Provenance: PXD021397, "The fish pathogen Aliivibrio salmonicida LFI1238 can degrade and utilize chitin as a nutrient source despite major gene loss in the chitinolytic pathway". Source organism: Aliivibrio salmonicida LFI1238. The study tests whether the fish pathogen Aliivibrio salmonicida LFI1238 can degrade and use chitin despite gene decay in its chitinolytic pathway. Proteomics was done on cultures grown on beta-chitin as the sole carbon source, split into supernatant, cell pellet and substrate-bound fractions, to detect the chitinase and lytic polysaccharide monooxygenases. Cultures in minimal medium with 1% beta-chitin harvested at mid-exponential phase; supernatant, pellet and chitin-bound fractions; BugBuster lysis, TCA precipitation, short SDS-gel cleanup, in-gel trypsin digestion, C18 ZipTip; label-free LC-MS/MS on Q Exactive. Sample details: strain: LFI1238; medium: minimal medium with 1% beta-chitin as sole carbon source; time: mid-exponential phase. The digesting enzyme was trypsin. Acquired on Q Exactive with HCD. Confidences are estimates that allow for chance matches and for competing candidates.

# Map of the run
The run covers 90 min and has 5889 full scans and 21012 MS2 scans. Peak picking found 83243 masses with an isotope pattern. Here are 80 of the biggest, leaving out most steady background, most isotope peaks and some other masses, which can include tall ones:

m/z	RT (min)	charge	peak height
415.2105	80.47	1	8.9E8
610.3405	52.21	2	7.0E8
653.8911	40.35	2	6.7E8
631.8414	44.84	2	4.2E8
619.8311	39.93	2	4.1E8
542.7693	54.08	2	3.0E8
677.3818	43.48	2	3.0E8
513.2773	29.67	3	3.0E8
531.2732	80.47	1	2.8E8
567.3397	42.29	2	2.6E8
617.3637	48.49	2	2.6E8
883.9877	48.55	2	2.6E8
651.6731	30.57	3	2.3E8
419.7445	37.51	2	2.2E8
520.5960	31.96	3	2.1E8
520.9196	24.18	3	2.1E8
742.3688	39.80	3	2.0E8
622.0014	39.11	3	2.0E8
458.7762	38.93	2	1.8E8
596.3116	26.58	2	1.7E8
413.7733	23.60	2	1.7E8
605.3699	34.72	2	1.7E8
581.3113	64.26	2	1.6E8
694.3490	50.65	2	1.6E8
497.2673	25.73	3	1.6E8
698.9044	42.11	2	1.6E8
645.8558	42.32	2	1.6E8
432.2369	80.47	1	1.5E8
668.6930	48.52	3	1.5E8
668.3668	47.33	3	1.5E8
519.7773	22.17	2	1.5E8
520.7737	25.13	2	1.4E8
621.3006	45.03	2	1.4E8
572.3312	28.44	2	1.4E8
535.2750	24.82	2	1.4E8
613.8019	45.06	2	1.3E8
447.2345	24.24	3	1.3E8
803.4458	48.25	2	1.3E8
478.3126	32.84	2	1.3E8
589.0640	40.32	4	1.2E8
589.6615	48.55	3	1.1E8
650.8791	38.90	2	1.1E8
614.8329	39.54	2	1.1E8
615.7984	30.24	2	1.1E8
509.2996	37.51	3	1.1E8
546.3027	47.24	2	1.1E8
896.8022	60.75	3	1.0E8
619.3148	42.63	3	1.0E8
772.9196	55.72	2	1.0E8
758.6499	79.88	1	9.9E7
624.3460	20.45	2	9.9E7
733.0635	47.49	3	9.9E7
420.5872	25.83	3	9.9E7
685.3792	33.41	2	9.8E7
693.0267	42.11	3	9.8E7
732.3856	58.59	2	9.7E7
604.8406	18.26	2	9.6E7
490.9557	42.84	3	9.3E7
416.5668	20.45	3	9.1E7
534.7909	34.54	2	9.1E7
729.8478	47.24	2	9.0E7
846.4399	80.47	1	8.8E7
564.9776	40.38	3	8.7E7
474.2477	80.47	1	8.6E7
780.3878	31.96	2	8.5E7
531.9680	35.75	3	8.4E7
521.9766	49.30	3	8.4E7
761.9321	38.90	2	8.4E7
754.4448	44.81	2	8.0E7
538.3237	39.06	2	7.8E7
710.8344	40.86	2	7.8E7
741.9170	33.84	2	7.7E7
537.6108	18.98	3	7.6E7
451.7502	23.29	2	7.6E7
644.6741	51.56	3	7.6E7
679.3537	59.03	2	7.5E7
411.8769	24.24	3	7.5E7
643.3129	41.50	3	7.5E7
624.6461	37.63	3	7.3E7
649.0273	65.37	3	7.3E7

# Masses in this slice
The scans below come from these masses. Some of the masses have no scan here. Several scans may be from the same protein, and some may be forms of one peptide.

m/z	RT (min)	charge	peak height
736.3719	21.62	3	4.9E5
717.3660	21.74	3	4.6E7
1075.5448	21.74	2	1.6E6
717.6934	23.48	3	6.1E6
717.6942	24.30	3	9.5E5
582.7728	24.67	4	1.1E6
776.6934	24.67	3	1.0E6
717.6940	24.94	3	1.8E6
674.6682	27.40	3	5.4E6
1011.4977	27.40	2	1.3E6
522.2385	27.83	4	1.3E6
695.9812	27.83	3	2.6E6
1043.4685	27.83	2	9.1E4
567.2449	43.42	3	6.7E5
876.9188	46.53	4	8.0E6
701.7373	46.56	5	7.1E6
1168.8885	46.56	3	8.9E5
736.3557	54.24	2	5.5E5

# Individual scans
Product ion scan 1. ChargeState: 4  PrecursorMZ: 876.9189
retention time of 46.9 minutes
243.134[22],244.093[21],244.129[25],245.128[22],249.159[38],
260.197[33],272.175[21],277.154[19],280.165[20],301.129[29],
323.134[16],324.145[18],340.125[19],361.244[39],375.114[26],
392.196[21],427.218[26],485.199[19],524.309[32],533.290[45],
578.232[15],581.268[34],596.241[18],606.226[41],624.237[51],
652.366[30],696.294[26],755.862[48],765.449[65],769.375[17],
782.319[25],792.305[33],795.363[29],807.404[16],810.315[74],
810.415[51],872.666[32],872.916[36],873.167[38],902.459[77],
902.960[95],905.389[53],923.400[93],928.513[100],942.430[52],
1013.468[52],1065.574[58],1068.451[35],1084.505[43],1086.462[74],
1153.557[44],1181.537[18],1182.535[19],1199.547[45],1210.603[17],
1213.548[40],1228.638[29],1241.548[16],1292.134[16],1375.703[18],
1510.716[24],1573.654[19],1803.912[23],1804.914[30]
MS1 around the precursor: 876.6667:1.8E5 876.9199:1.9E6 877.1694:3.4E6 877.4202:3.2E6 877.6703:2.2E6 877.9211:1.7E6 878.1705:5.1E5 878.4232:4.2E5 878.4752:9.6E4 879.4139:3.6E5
Possible peptides:
1. ENNEHWIYIGSDDKPSPFFYHYIQYTLK: almost certain
From: Exported protein, putative phage protein (VSAL_I1922, B6EGM7)
Annotated peaks:
- b2, 244.093
- internal DK, 244.129
- internal PF, 245.128
- internal IY-CO, 249.159
- y2, 260.197
- internal IY, 277.154
- internal YH, 301.129
- internal HW, 324.145
- b3-H2O, 340.125
- y3, 361.244
- internal GSDD, 375.114
- internal PFF, 392.196
- y4, 524.309
- y8^2+, 533.290
- a5, 596.241
- b5-H2O, 606.226
- b5, 624.237
- y5, 652.366
- y6, 765.449
- y19^3+, 769.375
- a6, 782.319
- b6-H2O, 792.305
- b6, 810.315
- y12^2+, 810.415
- prec-NH3^4+, 872.666
- prec-NH3^4+ isotope, 872.916
- prec-NH3^4+ 2nd isotope, 873.167
- y14^2+, 902.459
- y14^2+ isotope, 902.960
- b7-H2O, 905.389
- b7, 923.400
- y7, 928.513
- y8, 1065.574
- b8-H2O, 1068.451
- b8, 1086.462
- y19^2+, 1153.557
- b9-H2O, 1181.537
- b9-H2O isotope, 1182.535
- b9, 1199.547
- y9, 1228.638
- y10, 1375.703
- b13, 1573.654
- y14, 1803.912
- y14 isotope, 1804.914

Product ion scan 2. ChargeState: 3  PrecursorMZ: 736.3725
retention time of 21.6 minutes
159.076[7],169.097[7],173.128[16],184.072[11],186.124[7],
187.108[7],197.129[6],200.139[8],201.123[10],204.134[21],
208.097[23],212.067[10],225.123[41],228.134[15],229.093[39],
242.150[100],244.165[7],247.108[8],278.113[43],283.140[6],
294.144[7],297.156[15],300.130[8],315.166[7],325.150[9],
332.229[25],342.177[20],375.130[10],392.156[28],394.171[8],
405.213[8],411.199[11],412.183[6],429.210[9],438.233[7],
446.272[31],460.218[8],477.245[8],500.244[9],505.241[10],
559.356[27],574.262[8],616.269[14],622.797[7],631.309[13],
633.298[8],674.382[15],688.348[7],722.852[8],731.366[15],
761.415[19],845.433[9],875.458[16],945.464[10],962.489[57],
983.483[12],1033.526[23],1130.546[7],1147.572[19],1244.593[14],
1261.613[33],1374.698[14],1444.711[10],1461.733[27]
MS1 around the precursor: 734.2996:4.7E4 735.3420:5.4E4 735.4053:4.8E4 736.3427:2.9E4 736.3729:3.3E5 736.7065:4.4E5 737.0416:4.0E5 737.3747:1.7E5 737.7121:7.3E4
Possible peptides:
1. LQYNNLSINNASNSDINKK[+57.0215]: more likely than not
From: Exported protein, putative phage protein (VSAL_I1922, B6EGM7), if the peptide is right
Annotated peaks:
- internal AS, 159.076
- internal LS-CO, 173.128
- y1-H2O, 186.124
- y1-NH3, 187.108
- internal NL-CO, 200.139
- internal LS, 201.123
- y1, 204.134
- b2-NH3, 225.123
- internal NL, 228.134
- internal NN, 229.093
- b2, 242.150
- internal YN, 278.113
- internal NLS-H2O, 297.156
- internal NNA, 300.130
- internal NLS, 315.166
- y2, 332.229
- internal NNL, 342.177
- internal YNN, 392.156
- b3, 405.213
- internal NNLS, 429.210
- y7^2+, 438.233
- y3, 446.272
- internal YNNL, 505.241
- y4, 559.356
- b5-NH3, 616.269
- y11-NH3^2+, 622.797
- y11^2+, 631.309
- b5, 633.298
- y5, 674.382
- y13-NH3^2+, 722.852
- y13^2+, 731.366
- y6, 761.415
- y7, 875.458
- y8-NH3, 945.464
- y8, 962.489
- y17^2+, 983.483
- y9, 1033.526
- y10-NH3, 1130.546
- y10, 1147.572
- y11-NH3, 1244.593
- y11, 1261.613
- y12, 1374.698
- y13-NH3, 1444.711
- y13, 1461.733

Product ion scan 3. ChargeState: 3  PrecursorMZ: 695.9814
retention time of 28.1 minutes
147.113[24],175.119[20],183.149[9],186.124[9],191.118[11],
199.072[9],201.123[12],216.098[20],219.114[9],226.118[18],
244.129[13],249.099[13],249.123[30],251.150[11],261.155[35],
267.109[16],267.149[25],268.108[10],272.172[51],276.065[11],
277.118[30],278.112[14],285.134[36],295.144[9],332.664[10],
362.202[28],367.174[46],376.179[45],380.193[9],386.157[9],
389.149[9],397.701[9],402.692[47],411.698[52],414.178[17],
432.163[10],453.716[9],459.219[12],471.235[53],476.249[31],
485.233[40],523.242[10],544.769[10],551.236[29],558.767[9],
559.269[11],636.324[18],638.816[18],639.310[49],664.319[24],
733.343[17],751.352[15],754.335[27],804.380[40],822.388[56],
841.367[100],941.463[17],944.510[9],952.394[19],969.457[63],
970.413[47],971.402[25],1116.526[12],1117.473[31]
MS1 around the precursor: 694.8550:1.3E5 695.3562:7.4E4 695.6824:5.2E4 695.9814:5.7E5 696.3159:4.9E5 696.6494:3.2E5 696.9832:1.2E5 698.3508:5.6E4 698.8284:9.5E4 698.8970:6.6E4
Possible peptides:
1. FHEHLSAFFESDYNTNK: almost certain
From: Exported protein, putative phage protein (VSAL_I1922, B6EGM7)
Annotated peaks:
- y1, 147.113
- internal AF-CO, 191.118
- internal LS, 201.123
- internal NT, 216.098
- internal AF, 219.114
- y2-NH3, 244.129
- internal HE-H2O, 249.099
- internal FE-CO, 249.123
- internal HL, 251.150
- y2, 261.155
- internal HE, 267.109
- internal FF-CO, 267.149
- internal FE, 277.118
- internal YN, 278.112
- b2, 285.134
- internal FF, 295.144
- b5^2+, 332.664
- y3, 362.202
- b6-H2O^2+, 367.174
- b6^2+, 376.179
- internal EHL, 380.193
- b7-H2O^2+, 402.692
- b7^2+, 411.698
- b3, 414.178
- y4-NH3, 459.219
- y4, 476.249
- b8^2+, 485.233
- a4, 523.242
- b4, 551.236
- b9^2+, 558.767
- b9^2+ isotope, 559.269
- a5, 636.324
- y5, 639.310
- b5, 664.319
- b6-H2O, 733.343
- b6, 751.352
- y6, 754.335
- b7-H2O, 804.380
- b7, 822.388
- y7, 841.367
- a8, 941.463
- y8-H2O, 952.394
- b8, 969.457
- y8, 970.413
- b9, 1116.526
- y9, 1117.473

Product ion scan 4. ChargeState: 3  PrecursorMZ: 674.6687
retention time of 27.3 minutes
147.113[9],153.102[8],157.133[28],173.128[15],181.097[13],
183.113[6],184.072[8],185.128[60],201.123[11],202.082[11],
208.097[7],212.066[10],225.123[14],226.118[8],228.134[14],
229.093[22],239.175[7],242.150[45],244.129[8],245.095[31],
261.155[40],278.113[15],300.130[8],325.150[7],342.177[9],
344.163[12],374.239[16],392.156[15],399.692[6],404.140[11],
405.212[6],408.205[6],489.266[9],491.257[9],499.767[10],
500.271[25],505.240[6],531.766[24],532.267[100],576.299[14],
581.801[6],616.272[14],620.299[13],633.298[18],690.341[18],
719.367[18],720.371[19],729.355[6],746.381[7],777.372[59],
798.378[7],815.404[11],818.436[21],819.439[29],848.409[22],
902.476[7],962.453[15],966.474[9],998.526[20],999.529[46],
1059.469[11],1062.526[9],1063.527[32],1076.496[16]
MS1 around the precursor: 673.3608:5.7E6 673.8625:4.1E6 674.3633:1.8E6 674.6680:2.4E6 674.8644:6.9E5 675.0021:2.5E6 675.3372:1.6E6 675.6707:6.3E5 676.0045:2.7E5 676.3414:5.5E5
Possible peptides:
1. LQYNNLSINNASNSDINK: almost certain
From: Exported protein, putative phage protein (VSAL_I1922, B6EGM7)
Annotated peaks:
- y1, 147.113
- b2-NH3, 225.123
- b2, 242.150
- y2-NH3, 244.129
- y2, 261.155
- internal NNA, 300.130
- internal NNL, 342.177
- y3, 374.239
- internal YNN, 392.156
- internal SNSD, 404.140
- b3, 405.212
- y4, 489.266
- internal YNNL, 505.240
- y5, 576.299
- b5-NH3, 616.272
- b5, 633.298
- y6, 690.341
- b6-NH3, 729.355
- b6, 746.381
- y7, 777.372
- b7-H2O, 815.404
- y8, 848.409
- y9, 962.453
- y10-NH3, 1059.469
- y10, 1076.496

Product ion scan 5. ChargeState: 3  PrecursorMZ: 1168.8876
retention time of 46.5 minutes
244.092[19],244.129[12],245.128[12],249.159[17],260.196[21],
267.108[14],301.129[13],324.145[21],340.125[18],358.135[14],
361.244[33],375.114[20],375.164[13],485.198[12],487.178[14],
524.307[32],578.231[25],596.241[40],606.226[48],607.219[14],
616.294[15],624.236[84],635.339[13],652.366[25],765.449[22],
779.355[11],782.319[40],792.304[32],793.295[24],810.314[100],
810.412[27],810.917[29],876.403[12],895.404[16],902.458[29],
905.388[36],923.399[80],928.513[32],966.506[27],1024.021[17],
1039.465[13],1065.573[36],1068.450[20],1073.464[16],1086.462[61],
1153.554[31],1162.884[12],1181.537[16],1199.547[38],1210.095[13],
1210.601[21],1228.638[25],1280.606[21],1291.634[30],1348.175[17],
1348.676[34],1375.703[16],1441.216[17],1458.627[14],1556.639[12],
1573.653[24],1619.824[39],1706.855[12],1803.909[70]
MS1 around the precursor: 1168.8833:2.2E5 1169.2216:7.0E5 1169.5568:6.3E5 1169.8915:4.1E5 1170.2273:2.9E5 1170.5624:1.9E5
Same neutral mass as scan 1, in a different charge state and at about the same time. Shared peaks include that scan's y7, y8, y9, y10, y12^2+, y14, y14^2+ and y19^2+.
Possible peptides:
1. ENNEHWIYIGSDDKPSPFFYHYIQYTLK: almost certain
From: Exported protein, putative phage protein (VSAL_I1922, B6EGM7)
Annotated peaks:
- b2, 244.092
- internal DK, 244.129
- internal PF, 245.128
- y2, 260.196
- internal EH, 267.108
- internal YH, 301.129
- internal HW, 324.145
- b3-H2O, 340.125
- b3, 358.135
- y3, 361.244
- internal GSDD, 375.114
- b4, 487.178
- y4, 524.307
- a5, 596.241
- b5-H2O, 606.226
- b5, 624.236
- y5-NH3, 635.339
- y5, 652.366
- y6, 765.449
- a6, 782.319
- b6-H2O, 792.304
- b6-NH3, 793.295
- b6, 810.314
- y12^2+, 810.412
- y12^2+ isotope, 810.917
- a7, 895.404
- y14^2+, 902.458
- b7-H2O, 905.388
- b7, 923.399
- y7, 928.513
- y15^2+, 966.506
- y16^2+, 1024.021
- y8, 1065.573
- b8-H2O, 1068.450
- b8, 1086.462
- y19^2+, 1153.554
- prec-H2O^3+, 1162.884
- b9-H2O, 1181.537
- b9, 1199.547
- y20^2+, 1210.095
- y20^2+ isotope, 1210.601
- y9, 1228.638
- y21^2+, 1291.634
- y22^2+, 1348.175
- y22^2+ isotope, 1348.676
- y10, 1375.703
- y23^2+, 1441.216
- b12, 1458.627
- b13-NH3, 1556.639
- b13, 1573.653
- y12, 1619.824
- y13, 1706.855
- y14, 1803.909

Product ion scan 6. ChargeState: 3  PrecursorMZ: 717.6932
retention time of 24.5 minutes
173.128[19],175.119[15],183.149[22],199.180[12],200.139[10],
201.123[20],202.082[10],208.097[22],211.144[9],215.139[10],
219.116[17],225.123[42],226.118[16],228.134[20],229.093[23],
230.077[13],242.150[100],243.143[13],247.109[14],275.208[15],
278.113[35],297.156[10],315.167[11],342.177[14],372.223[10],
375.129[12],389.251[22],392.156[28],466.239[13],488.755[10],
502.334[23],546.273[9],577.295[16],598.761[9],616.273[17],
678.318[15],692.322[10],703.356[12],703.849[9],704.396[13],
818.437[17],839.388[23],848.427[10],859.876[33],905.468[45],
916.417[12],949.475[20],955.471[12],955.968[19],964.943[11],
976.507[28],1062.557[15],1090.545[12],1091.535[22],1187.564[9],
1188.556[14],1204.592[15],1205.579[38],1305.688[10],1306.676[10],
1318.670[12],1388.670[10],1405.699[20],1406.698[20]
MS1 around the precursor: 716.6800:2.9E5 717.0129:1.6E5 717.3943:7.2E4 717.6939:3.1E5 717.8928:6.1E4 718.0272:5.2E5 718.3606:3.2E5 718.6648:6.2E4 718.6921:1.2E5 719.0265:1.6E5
Compared with scan 4, the neutral mass is about 129.07 Da heavier. Recurring here: scan 4's b2. Moved by the same mass: that scan's y9 to 1091.535 (y10 here), y10 to 1205.579 (y11 here).
Possible peptides:
1. LQYNNLSINN[+0.9840]ASNSDINKK: highly likely
2. LQYNNLSIN[+0.9840]NASNSDINKK: less likely
From: Exported protein, putative phage protein (VSAL_I1922, B6EGM7)
Annotated peaks, taking the likeliest candidate:
- internal LS-CO, 173.128
- internal NL-CO, 200.139
- internal LS, 201.123
- internal SN, 202.082
- b2-NH3, 225.123
- internal NL, 228.134
- internal NN, 229.093
- internal NN[+0.9840], 230.077
- b2, 242.150
- y2, 275.208
- internal YN, 278.113
- internal NLS-H2O, 297.156
- internal NLS, 315.167
- internal NNL, 342.177
- y3-NH3, 372.223
- y3, 389.251
- internal YNN, 392.156
- y9^2+, 488.755
- y4, 502.334
- y10^2+, 546.273
- b5-NH3, 616.273
- y13^2+, 703.356
- y6, 704.396
- y7, 818.437
- y8, 905.468
- y17^2+, 955.471
- y17^2+ isotope, 955.968
- y9, 976.507
- y10, 1091.535
- y11-H2O, 1187.564
- y11-NH3, 1188.556
- y11, 1205.579
- y12, 1318.670
- y13-NH3, 1388.670
- y13, 1405.699
- y13 isotope, 1406.698

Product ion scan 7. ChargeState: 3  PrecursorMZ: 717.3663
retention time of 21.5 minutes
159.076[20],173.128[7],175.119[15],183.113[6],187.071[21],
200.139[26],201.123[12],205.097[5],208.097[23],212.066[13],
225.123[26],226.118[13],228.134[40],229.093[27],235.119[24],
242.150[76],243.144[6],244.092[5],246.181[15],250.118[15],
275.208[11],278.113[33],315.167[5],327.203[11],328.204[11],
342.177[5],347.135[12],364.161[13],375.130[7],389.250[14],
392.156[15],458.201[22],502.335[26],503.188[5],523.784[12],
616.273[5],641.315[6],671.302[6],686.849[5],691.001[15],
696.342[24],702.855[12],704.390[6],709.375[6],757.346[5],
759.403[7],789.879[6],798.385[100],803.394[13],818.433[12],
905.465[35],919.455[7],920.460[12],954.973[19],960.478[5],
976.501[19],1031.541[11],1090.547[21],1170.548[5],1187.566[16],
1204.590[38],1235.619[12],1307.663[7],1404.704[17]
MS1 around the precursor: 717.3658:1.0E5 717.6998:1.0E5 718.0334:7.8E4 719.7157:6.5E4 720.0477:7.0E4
Relative to scan 6, this peptide measures about 0.98 Da lighter. Shared peaks include that scan's b2, y2, y3, y4, y6, y7, y8 and y9. Shifted by that mass, divided by the ion's charge: that scan's y10 to 1090.547, y11 to 1204.590, y13 to 1404.704, y13^2+ to 702.855, y17^2+ to 954.973.
Possible peptides:
1. LQYNNLSINNASNSDINKK: almost certain
From: Exported protein, putative phage protein (VSAL_I1922, B6EGM7)
Annotated peaks:
- b2-NH3, 225.123
- b2, 242.150
- y2, 275.208
- internal NLS, 315.167
- internal NNL, 342.177
- y3, 389.250
- internal YNN, 392.156
- y4, 502.335
- b5-NH3, 616.273
- y13^2+, 702.855
- y6, 704.390
- y14^2+, 759.403
- y7, 818.433
- y8, 905.465
- y17^2+, 954.973
- y9, 976.501
- y10, 1090.547
- y11-NH3, 1187.566
- y11, 1204.590
- y13, 1404.704

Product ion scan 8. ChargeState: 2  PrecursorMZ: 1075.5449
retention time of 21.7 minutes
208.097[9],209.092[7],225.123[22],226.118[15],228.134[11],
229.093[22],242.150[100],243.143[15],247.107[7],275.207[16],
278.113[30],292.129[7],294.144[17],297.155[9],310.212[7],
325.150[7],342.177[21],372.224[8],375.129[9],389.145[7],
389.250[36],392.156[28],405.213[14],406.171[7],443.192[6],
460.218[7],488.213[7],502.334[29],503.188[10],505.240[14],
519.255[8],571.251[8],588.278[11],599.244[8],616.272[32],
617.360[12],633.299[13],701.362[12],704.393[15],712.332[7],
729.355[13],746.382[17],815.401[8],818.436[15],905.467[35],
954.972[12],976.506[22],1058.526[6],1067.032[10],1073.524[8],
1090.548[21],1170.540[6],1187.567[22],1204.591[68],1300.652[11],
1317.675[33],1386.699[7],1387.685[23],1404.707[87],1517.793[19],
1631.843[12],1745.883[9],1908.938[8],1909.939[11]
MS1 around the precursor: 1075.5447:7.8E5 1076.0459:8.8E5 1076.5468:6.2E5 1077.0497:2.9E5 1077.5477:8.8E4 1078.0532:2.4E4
The same neutral mass as scan 7, in a different charge state and at about the same time. Shared peaks include that scan's y6, y7, y8, y9, y10, y11, y13 and y17^2+.
Possible peptides:
1. LQYNNLSINNASNSDINKK: almost certain
From: Exported protein, putative phage protein (VSAL_I1922, B6EGM7)
Annotated peaks:
- b2-NH3, 225.123
- internal NL, 228.134
- internal NN, 229.093
- b2, 242.150
- internal NK, 243.143
- y2, 275.207
- internal YN, 278.113
- internal QY, 292.129
- internal NNL, 342.177
- y3-NH3, 372.224
- y3, 389.250
- internal YNN, 392.156
- b3, 405.213
- internal QYN, 406.171
- y4, 502.334
- internal YNNL, 505.240
- b4, 519.255
- b5-NH3, 616.272
- y5, 617.360
- b5, 633.299
- y6, 704.393
- b6-NH3, 729.355
- b6, 746.382
- b7-H2O, 815.401
- y7, 818.436
- y8, 905.467
- y17^2+, 954.972
- y9, 976.506
- prec-NH3^2+, 1067.032
- y10-NH3, 1073.524
- y10, 1090.548
- y11-NH3, 1187.567
- y11, 1204.591
- y12-NH3, 1300.652
- y12, 1317.675
- y13-H2O, 1386.699
- y13-NH3, 1387.685
- y13, 1404.707
- y14, 1517.793
- y15, 1631.843
- y16, 1745.883
- y17, 1908.938
- y17 isotope, 1909.939

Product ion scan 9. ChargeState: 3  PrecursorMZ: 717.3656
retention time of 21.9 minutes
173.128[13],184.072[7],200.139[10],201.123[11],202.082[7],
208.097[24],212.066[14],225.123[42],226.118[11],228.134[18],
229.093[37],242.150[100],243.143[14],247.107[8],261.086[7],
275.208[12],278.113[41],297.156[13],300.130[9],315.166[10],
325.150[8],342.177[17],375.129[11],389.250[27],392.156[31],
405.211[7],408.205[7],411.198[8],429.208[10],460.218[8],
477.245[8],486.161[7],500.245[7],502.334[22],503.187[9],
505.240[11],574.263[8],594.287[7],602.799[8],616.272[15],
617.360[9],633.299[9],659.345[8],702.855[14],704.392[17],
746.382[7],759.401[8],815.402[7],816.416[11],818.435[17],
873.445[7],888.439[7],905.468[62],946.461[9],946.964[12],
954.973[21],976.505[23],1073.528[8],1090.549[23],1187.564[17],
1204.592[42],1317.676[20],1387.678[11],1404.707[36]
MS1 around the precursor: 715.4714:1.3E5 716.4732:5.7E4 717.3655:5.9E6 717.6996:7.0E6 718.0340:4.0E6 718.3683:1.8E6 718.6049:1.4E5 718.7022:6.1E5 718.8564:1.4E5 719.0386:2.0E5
Same neutral mass as scan 8, in a different charge state and at about the same time. Recurring here: scan 8's y7, y8, y9, y10, y11, y12, y13 and y17^2+.
Possible peptides:
1. LQYNNLSINNASNSDINKK: almost certain
From: Exported protein, putative phage protein (VSAL_I1922, B6EGM7)
Annotated peaks:
- internal LS-CO, 173.128
- internal SN-H2O, 184.072
- internal NL-CO, 200.139
- internal LS, 201.123
- internal SN, 202.082
- b2-NH3, 225.123
- internal NL, 228.134
- internal NN, 229.093
- b2, 242.150
- internal NK, 243.143
- y2, 275.208
- internal YN, 278.113
- internal NLS-H2O, 297.156
- internal NNA, 300.130
- internal NLS, 315.166
- internal NNL, 342.177
- y3, 389.250
- internal YNN, 392.156
- b3, 405.211
- internal NNLS, 429.208
- y4, 502.334
- internal YNNL, 505.240
- y11-NH3^2+, 594.287
- y11^2+, 602.799
- b5-NH3, 616.272
- y5, 617.360
- b5, 633.299
- y12^2+, 659.345
- y13^2+, 702.855
- y6, 704.392
- b6, 746.382
- y14^2+, 759.401
- b7-H2O, 815.402
- y15^2+, 816.416
- y7, 818.435
- y16^2+, 873.445
- y8-NH3, 888.439
- y8, 905.468
- y17-NH3^2+, 946.461
- y17-NH3^2+ isotope, 946.964
- y17^2+, 954.973
- y9, 976.505
- y10-NH3, 1073.528
- y10, 1090.549
- y11-NH3, 1187.564
- y11, 1204.592
- y12, 1317.676
- y13-NH3, 1387.678
- y13, 1404.707

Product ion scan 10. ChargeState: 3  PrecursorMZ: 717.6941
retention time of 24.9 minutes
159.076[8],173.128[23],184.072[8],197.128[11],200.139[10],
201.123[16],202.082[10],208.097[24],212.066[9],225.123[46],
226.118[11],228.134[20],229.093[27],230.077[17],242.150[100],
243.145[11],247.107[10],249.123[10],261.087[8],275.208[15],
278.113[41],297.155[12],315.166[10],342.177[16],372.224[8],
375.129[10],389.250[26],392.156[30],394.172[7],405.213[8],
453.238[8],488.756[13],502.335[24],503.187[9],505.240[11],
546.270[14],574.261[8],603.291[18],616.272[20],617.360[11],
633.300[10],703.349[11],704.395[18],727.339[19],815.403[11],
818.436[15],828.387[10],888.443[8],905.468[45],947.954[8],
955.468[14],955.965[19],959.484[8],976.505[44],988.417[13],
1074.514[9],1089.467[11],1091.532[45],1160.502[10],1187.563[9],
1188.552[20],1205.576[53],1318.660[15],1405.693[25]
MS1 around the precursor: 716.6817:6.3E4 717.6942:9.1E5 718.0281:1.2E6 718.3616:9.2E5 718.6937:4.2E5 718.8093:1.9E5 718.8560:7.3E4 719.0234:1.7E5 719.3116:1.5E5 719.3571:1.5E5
The same precursor as scan 6 and at about the same time. The peaks in common include that scan's y9^2+, y10, y10^2+, y11, y12, y13, y13^2+ and y17^2+.
Possible peptides:
1. LQYNNLSINN[+0.9840]ASNSDINKK: almost certain
From: Exported protein, putative phage protein (VSAL_I1922, B6EGM7)
Annotated peaks:
- internal AS, 159.076
- internal LS-CO, 173.128
- internal SN-H2O, 184.072
- internal NL-CO, 200.139
- internal LS, 201.123
- internal SN, 202.082
- b2-NH3, 225.123
- internal NL, 228.134
- internal NN, 229.093
- internal NN[+0.9840], 230.077
- b2, 242.150
- internal NK, 243.145
- y2, 275.208
- internal YN, 278.113
- internal NLS-H2O, 297.155
- internal NLS, 315.166
- internal NNL, 342.177
- y3-NH3, 372.224
- y3, 389.250
- internal YNN, 392.156
- b3, 405.213
- y8^2+, 453.238
- y9^2+, 488.756
- y4, 502.335
- internal YNNL, 505.240
- y10^2+, 546.270
- y11^2+, 603.291
- b5-NH3, 616.272
- y5, 617.360
- b5, 633.300
- y13^2+, 703.349
- y6, 704.395
- b7-H2O, 815.403
- y7, 818.436
- y8-NH3, 888.443
- y8, 905.468
- y17^2+, 955.468
- y17^2+ isotope, 955.965
- y9-NH3, 959.484
- y9, 976.505
- y10-NH3, 1074.514
- y10, 1091.532
- y11-H2O, 1187.563
- y11-NH3, 1188.552
- y11, 1205.576
- y12, 1318.660
- y13, 1405.693

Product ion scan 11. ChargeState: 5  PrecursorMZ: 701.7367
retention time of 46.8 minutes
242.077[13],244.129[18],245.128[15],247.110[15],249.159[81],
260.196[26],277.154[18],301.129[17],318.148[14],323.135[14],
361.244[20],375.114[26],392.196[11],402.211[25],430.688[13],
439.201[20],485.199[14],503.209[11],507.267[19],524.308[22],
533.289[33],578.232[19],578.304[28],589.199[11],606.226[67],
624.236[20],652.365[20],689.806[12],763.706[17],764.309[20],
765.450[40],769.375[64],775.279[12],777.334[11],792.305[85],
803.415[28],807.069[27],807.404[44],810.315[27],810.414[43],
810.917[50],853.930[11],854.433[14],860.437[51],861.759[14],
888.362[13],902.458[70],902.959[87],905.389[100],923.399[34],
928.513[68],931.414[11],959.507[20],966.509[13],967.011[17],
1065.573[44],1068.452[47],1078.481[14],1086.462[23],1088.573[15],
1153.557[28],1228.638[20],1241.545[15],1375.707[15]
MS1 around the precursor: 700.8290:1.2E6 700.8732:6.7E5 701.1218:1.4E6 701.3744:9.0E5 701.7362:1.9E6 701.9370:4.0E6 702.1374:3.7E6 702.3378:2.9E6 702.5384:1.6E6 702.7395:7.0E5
The same neutral mass as scan 1, in a different charge state and at about the same time. Recurring here: that scan's y8, y8^2+, y9, y10, y12^2+, y14^2+, y19^2+ and y19^3+.
Possible peptides:
1. ENNEHWIYIGSDDKPSPFFYHYIQYTLK: almost certain
From: Exported protein, putative phage protein (VSAL_I1922, B6EGM7)
Annotated peaks:
- internal DK, 244.129
- internal PF, 245.128
- internal IY-CO, 249.159
- y2, 260.196
- internal IY, 277.154
- internal YH, 301.129
- y3, 361.244
- internal GSDD, 375.114
- internal PFF, 392.196
- y4, 524.308
- y8^2+, 533.289
- b5-H2O, 606.226
- b5, 624.236
- y5, 652.365
- y6, 765.450
- y19^3+, 769.375
- b6-H2O, 792.305
- y20^3+, 807.069
- y20^3+ isotope, 807.404
- b6, 810.315
- y12^2+, 810.414
- y12^2+ isotope, 810.917
- y13^2+, 853.930
- y13^2+ isotope, 854.433
- y14^2+, 902.458
- y14^2+ isotope, 902.959
- b7-H2O, 905.389
- b7, 923.399
- y7, 928.513
- y15^2+, 966.509
- y15^2+ isotope, 967.011
- y8, 1065.573
- b8-H2O, 1068.452
- b8, 1086.462
- y19^2+, 1153.557
- y9, 1228.638
- y10, 1375.707

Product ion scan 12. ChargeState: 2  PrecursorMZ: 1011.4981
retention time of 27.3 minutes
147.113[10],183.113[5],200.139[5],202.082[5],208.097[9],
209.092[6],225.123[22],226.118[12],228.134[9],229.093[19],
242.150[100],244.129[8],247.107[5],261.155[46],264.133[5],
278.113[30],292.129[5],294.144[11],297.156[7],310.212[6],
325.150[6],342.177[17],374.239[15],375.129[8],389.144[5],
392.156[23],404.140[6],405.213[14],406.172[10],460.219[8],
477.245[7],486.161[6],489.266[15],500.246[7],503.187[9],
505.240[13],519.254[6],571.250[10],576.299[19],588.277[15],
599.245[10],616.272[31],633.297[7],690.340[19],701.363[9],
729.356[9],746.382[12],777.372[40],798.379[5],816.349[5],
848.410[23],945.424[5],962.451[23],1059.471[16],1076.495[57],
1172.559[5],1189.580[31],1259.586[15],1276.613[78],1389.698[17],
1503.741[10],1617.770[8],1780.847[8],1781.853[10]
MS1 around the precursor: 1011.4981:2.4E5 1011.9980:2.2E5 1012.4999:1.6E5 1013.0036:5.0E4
The same neutral mass as scan 4, at another charge and at about the same time. The peaks in common include scan 4's y3, y4, y5, y6, y7, y8, y9 and y10.
Possible peptides:
1. LQYNNLSINNASNSDINK: almost certain
From: Exported protein, putative phage protein (VSAL_I1922, B6EGM7)
Annotated peaks:
- y1, 147.113
- internal NL-CO, 200.139
- internal SN, 202.082
- b2-NH3, 225.123
- internal NL, 228.134
- internal NN, 229.093
- b2, 242.150
- y2-NH3, 244.129
- y2, 261.155
- internal QY-CO, 264.133
- internal YN, 278.113
- internal QY, 292.129
- internal NNL, 342.177
- y3, 374.239
- internal YNN, 392.156
- internal SNSD, 404.140
- b3, 405.213
- internal QYN, 406.172
- y4, 489.266
- internal YNNL, 505.240
- b4, 519.254
- y5, 576.299
- b5-NH3, 616.272
- b5, 633.297
- y6, 690.340
- b6-NH3, 729.356
- b6, 746.382
- y7, 777.372
- y8, 848.410
- y9-NH3, 945.424
- y9, 962.451
- y10-NH3, 1059.471
- y10, 1076.495
- y11-NH3, 1172.559
- y11, 1189.580
- y12-NH3, 1259.586
- y12, 1276.613
- y13, 1389.698
- y14, 1503.741
- y15, 1617.770
- y16, 1780.847
- y16 isotope, 1781.853

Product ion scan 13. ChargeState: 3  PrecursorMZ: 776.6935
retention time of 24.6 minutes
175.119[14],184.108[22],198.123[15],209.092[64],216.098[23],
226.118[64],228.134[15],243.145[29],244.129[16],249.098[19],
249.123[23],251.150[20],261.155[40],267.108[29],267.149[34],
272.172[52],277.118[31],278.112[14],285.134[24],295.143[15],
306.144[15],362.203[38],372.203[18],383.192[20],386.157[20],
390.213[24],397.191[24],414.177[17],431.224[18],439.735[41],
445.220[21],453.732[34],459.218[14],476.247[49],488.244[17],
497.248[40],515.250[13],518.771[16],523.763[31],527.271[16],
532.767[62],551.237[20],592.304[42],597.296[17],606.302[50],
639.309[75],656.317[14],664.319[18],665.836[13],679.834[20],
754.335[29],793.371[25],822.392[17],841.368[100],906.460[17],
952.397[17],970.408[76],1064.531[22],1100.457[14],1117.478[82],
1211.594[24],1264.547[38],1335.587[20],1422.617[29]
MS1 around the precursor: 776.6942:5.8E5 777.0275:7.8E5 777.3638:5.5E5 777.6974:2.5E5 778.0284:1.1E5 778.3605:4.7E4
Against scan 3, the neutral mass is about 242.14 Da heavier. The peaks in common include scan 3's y2, y3, y4, y5, y6, y7, y8 and y9. Moved by the same mass, divided by the ion's charge: scan 3's b2 to 527.271 (b4 here), b3 to 656.317 (b5 here), b4 to 793.371 (b6 here), b5 to 906.460 (b7 here), b5^2+ to 453.732 (b7^2+ here).
Possible peptides:
1. NKFHEHLSAFFESDYNTNK: almost certain
From: Exported protein, putative phage protein (VSAL_I1922, B6EGM7)
Annotated peaks:
- internal NT, 216.098
- b2-NH3, 226.118
- b2, 243.145
- y2-NH3, 244.129
- internal HE-H2O, 249.098
- internal FE-CO, 249.123
- internal HL, 251.150
- y2, 261.155
- internal HE, 267.108
- internal FF-CO, 267.149
- internal FE, 277.118
- internal YN, 278.112
- internal FH, 285.134
- internal FF, 295.143
- internal SAF, 306.144
- y3, 362.203
- b3-H2O, 372.203
- b3, 390.213
- b6^2+, 397.191
- internal FHE, 414.177
- b7-NH3^2+, 445.220
- b7^2+, 453.732
- y4-NH3, 459.218
- y4, 476.247
- b8-H2O^2+, 488.244
- b8^2+, 497.248
- b9-H2O^2+, 523.763
- b4, 527.271
- b9^2+, 532.767
- internal FHEH, 551.237
- b10-H2O^2+, 597.296
- b10^2+, 606.302
- y5, 639.309
- b5, 656.317
- b11^2+, 679.834
- y6, 754.335
- b6, 793.371
- y7, 841.368
- b7, 906.460
- y8-H2O, 952.397
- y8, 970.408
- b9, 1064.531
- y9-NH3, 1100.457
- y9, 1117.478
- b10, 1211.594
- y10, 1264.547
- y11, 1335.587
- y12, 1422.617

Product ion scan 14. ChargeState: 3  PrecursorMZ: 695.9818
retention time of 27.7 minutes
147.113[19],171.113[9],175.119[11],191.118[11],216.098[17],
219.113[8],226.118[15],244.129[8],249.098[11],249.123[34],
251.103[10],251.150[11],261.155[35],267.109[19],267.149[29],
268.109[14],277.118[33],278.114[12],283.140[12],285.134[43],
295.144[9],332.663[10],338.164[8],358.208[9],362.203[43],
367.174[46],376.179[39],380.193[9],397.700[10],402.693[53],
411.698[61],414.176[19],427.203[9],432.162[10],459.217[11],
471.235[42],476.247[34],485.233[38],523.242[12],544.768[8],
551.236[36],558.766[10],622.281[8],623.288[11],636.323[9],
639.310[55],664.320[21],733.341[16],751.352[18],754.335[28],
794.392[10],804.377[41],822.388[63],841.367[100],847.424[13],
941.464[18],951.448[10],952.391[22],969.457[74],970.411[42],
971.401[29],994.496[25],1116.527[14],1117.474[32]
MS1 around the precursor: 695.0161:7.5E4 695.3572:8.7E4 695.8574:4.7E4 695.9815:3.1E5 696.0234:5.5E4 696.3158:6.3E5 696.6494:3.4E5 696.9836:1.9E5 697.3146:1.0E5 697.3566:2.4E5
The same precursor as scan 3 and at about the same time. The peaks in common include that scan's y2, y3, y4, y5, y6, y7, y8 and y9.
Possible peptides:
1. FHEHLSAFFESDYNTNK: almost certain
From: Exported protein, putative phage protein (VSAL_I1922, B6EGM7)
Annotated peaks:
- y1, 147.113
- internal AF-CO, 191.118
- internal NT, 216.098
- internal AF, 219.113
- y2-NH3, 244.129
- internal HE-H2O, 249.098
- internal FE-CO, 249.123
- internal HL, 251.150
- y2, 261.155
- internal HE, 267.109
- internal FF-CO, 267.149
- internal FE, 277.118
- internal YN, 278.114
- b2, 285.134
- internal FF, 295.144
- b5^2+, 332.663
- y3, 362.203
- b6-H2O^2+, 367.174
- b6^2+, 376.179
- internal EHL, 380.193
- b7-H2O^2+, 402.693
- b7^2+, 411.698
- b3, 414.176
- y4-NH3, 459.217
- y4, 476.247
- b8^2+, 485.233
- a4, 523.242
- b4, 551.236
- b9^2+, 558.766
- y5-NH3, 622.281
- b10^2+, 623.288
- a5, 636.323
- y5, 639.310
- b5, 664.320
- b6-H2O, 733.341
- b6, 751.352
- y6, 754.335
- a7, 794.392
- b7-H2O, 804.377
- b7, 822.388
- y7, 841.367
- a8, 941.464
- b8-H2O, 951.448
- y8-H2O, 952.391
- b8, 969.457
- y8, 970.411
- b9, 1116.527
- y9, 1117.474

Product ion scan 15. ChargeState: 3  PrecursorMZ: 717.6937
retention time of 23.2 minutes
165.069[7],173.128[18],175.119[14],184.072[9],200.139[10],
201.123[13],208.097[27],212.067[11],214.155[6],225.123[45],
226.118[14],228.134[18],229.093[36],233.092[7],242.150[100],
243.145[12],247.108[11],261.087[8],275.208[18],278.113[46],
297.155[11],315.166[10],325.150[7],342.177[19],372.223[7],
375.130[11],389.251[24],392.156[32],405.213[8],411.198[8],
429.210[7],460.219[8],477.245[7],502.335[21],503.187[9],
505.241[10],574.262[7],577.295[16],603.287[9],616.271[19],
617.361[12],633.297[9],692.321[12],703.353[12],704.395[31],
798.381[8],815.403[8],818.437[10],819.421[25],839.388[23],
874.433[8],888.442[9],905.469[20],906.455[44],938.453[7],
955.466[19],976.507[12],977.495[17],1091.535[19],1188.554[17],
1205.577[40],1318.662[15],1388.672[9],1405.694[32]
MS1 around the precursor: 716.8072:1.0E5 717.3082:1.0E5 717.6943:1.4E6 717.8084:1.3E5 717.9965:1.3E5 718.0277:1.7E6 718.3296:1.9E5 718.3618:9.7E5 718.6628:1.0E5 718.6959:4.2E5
The same precursor as scan 10, but 2 min earlier. A modification may sit on another residue here, which would move the fragments between the two sites. Shared peaks include scan 10's y6, y10, y11, y11^2+, y12, y13, y13^2+ and y17^2+.
Possible peptides:
1. LQYNNLSINNASN[+0.9840]SDINKK: more likely than not
2. LQYNNLSINN[+0.9840]ASNSDINKK: less likely
From: Exported protein, putative phage protein (VSAL_I1922, B6EGM7)
Annotated peaks, taking the likeliest candidate:
- internal LS-CO, 173.128
- internal NL-CO, 200.139
- internal LS, 201.123
- a2, 214.155
- b2-NH3, 225.123
- internal NL, 228.134
- internal NN, 229.093
- b2, 242.150
- internal NK, 243.145
- y2, 275.208
- internal YN, 278.113
- internal NLS-H2O, 297.155
- internal NLS, 315.166
- internal NNL, 342.177
- y3-NH3, 372.223
- y3, 389.251
- internal YNN, 392.156
- b3, 405.213
- internal NNLS, 429.210
- y4, 502.335
- internal YNNL, 505.241
- y11^2+, 603.287
- b5-NH3, 616.271
- y5, 617.361
- b5, 633.297
- y13^2+, 703.353
- y6, 704.395
- b7-H2O, 815.403
- y7, 819.421
- y8-H2O, 888.442
- y8, 906.455
- y17^2+, 955.466
- y9, 977.495
- y10, 1091.535
- y11-NH3, 1188.554
- y11, 1205.577
- y12, 1318.662
- y13-NH3, 1388.672
- y13, 1405.694

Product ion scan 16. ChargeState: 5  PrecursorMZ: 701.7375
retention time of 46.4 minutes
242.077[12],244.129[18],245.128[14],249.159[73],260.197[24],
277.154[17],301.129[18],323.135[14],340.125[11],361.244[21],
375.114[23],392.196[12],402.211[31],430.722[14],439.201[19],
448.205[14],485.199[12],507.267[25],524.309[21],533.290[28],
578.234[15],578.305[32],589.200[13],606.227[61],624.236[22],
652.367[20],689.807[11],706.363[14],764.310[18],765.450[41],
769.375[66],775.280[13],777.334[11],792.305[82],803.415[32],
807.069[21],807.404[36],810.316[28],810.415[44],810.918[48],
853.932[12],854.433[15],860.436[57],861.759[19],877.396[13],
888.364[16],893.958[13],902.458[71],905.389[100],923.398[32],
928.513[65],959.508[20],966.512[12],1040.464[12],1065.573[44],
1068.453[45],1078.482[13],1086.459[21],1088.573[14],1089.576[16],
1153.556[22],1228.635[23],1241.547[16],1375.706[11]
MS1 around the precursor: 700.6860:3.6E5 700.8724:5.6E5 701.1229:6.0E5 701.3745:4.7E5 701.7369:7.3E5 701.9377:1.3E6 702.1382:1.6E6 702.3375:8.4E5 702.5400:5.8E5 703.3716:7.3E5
Same precursor as scan 11 and at about the same time. The peaks in common include scan 11's y10, y12^2+, y13^2+, y14^2+, y15^2+, y19^2+, y19^3+ and y20^3+.
Possible peptides:
1. ENNEHWIYIGSDDKPSPFFYHYIQYTLK: almost certain
From: Exported protein, putative phage protein (VSAL_I1922, B6EGM7)
Annotated peaks:
- internal DK, 244.129
- internal PF, 245.128
- internal IY-CO, 249.159
- y2, 260.197
- internal IY, 277.154
- internal YH, 301.129
- b3-H2O, 340.125
- y3, 361.244
- internal GSDD, 375.114
- internal PFF, 392.196
- y4, 524.309
- y8^2+, 533.290
- b5-H2O, 606.227
- b5, 624.236
- y5, 652.367
- y6, 765.450
- y19^3+, 769.375
- b6-H2O, 792.305
- y20^3+, 807.069
- y20^3+ isotope, 807.404
- b6, 810.316
- y12^2+, 810.415
- y12^2+ isotope, 810.918
- y13^2+, 853.932
- y13^2+ isotope, 854.433
- y14^2+, 902.458
- b7-H2O, 905.389
- b7, 923.398
- y7, 928.513
- y15^2+, 966.512
- y8, 1065.573
- b8-H2O, 1068.453
- b8, 1086.459
- y19^2+, 1153.556
- y9, 1228.635
- y10, 1375.706

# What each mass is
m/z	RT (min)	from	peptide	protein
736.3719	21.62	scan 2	LQYNNLSINNASNSDINKK[+57.0215] (uncertain)	Exported protein, putative phage protein (B6EGM7), if the peptide is right
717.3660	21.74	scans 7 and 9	LQYNNLSINNASNSDINKK	Exported protein, putative phage protein (B6EGM7)
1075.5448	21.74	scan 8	LQYNNLSINNASNSDINKK	Exported protein, putative phage protein (B6EGM7)
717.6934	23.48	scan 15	LQYNNLSINNASN[+0.9840]SDINKK (site uncertain)	Exported protein, putative phage protein (B6EGM7)
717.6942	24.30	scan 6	LQYNNLSINN[+0.9840]ASNSDINKK (site uncertain)	Exported protein, putative phage protein (B6EGM7)
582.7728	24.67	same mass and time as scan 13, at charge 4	NKFHEHLSAFFESDYNTNK	Exported protein, putative phage protein (B6EGM7)
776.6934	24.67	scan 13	NKFHEHLSAFFESDYNTNK	Exported protein, putative phage protein (B6EGM7)
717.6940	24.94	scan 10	LQYNNLSINN[+0.9840]ASNSDINKK	Exported protein, putative phage protein (B6EGM7)
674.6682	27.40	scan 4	LQYNNLSINNASNSDINK	Exported protein, putative phage protein (B6EGM7)
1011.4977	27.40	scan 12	LQYNNLSINNASNSDINK	Exported protein, putative phage protein (B6EGM7)
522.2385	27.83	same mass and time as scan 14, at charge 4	FHEHLSAFFESDYNTNK	Exported protein, putative phage protein (B6EGM7)
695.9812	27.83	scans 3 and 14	FHEHLSAFFESDYNTNK	Exported protein, putative phage protein (B6EGM7)
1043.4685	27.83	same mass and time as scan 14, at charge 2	FHEHLSAFFESDYNTNK	Exported protein, putative phage protein (B6EGM7)
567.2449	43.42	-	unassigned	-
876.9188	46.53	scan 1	ENNEHWIYIGSDDKPSPFFYHYIQYTLK	Exported protein, putative phage protein (B6EGM7)
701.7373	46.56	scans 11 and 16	ENNEHWIYIGSDDKPSPFFYHYIQYTLK	Exported protein, putative phage protein (B6EGM7)
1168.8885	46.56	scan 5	ENNEHWIYIGSDDKPSPFFYHYIQYTLK	Exported protein, putative phage protein (B6EGM7)
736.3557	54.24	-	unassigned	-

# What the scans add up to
- Scans 1, 3, 4, 5, 6, 7, 8, 9, 10, 11, 12, 13, 14, 15 and 16: 5 peptides of Exported protein, putative phage protein (VSAL_I1922, B6EGM7). These scans cover residues 523-550, 556-574 and 577-595 of its 741 residues. Scan 2 may belong here too.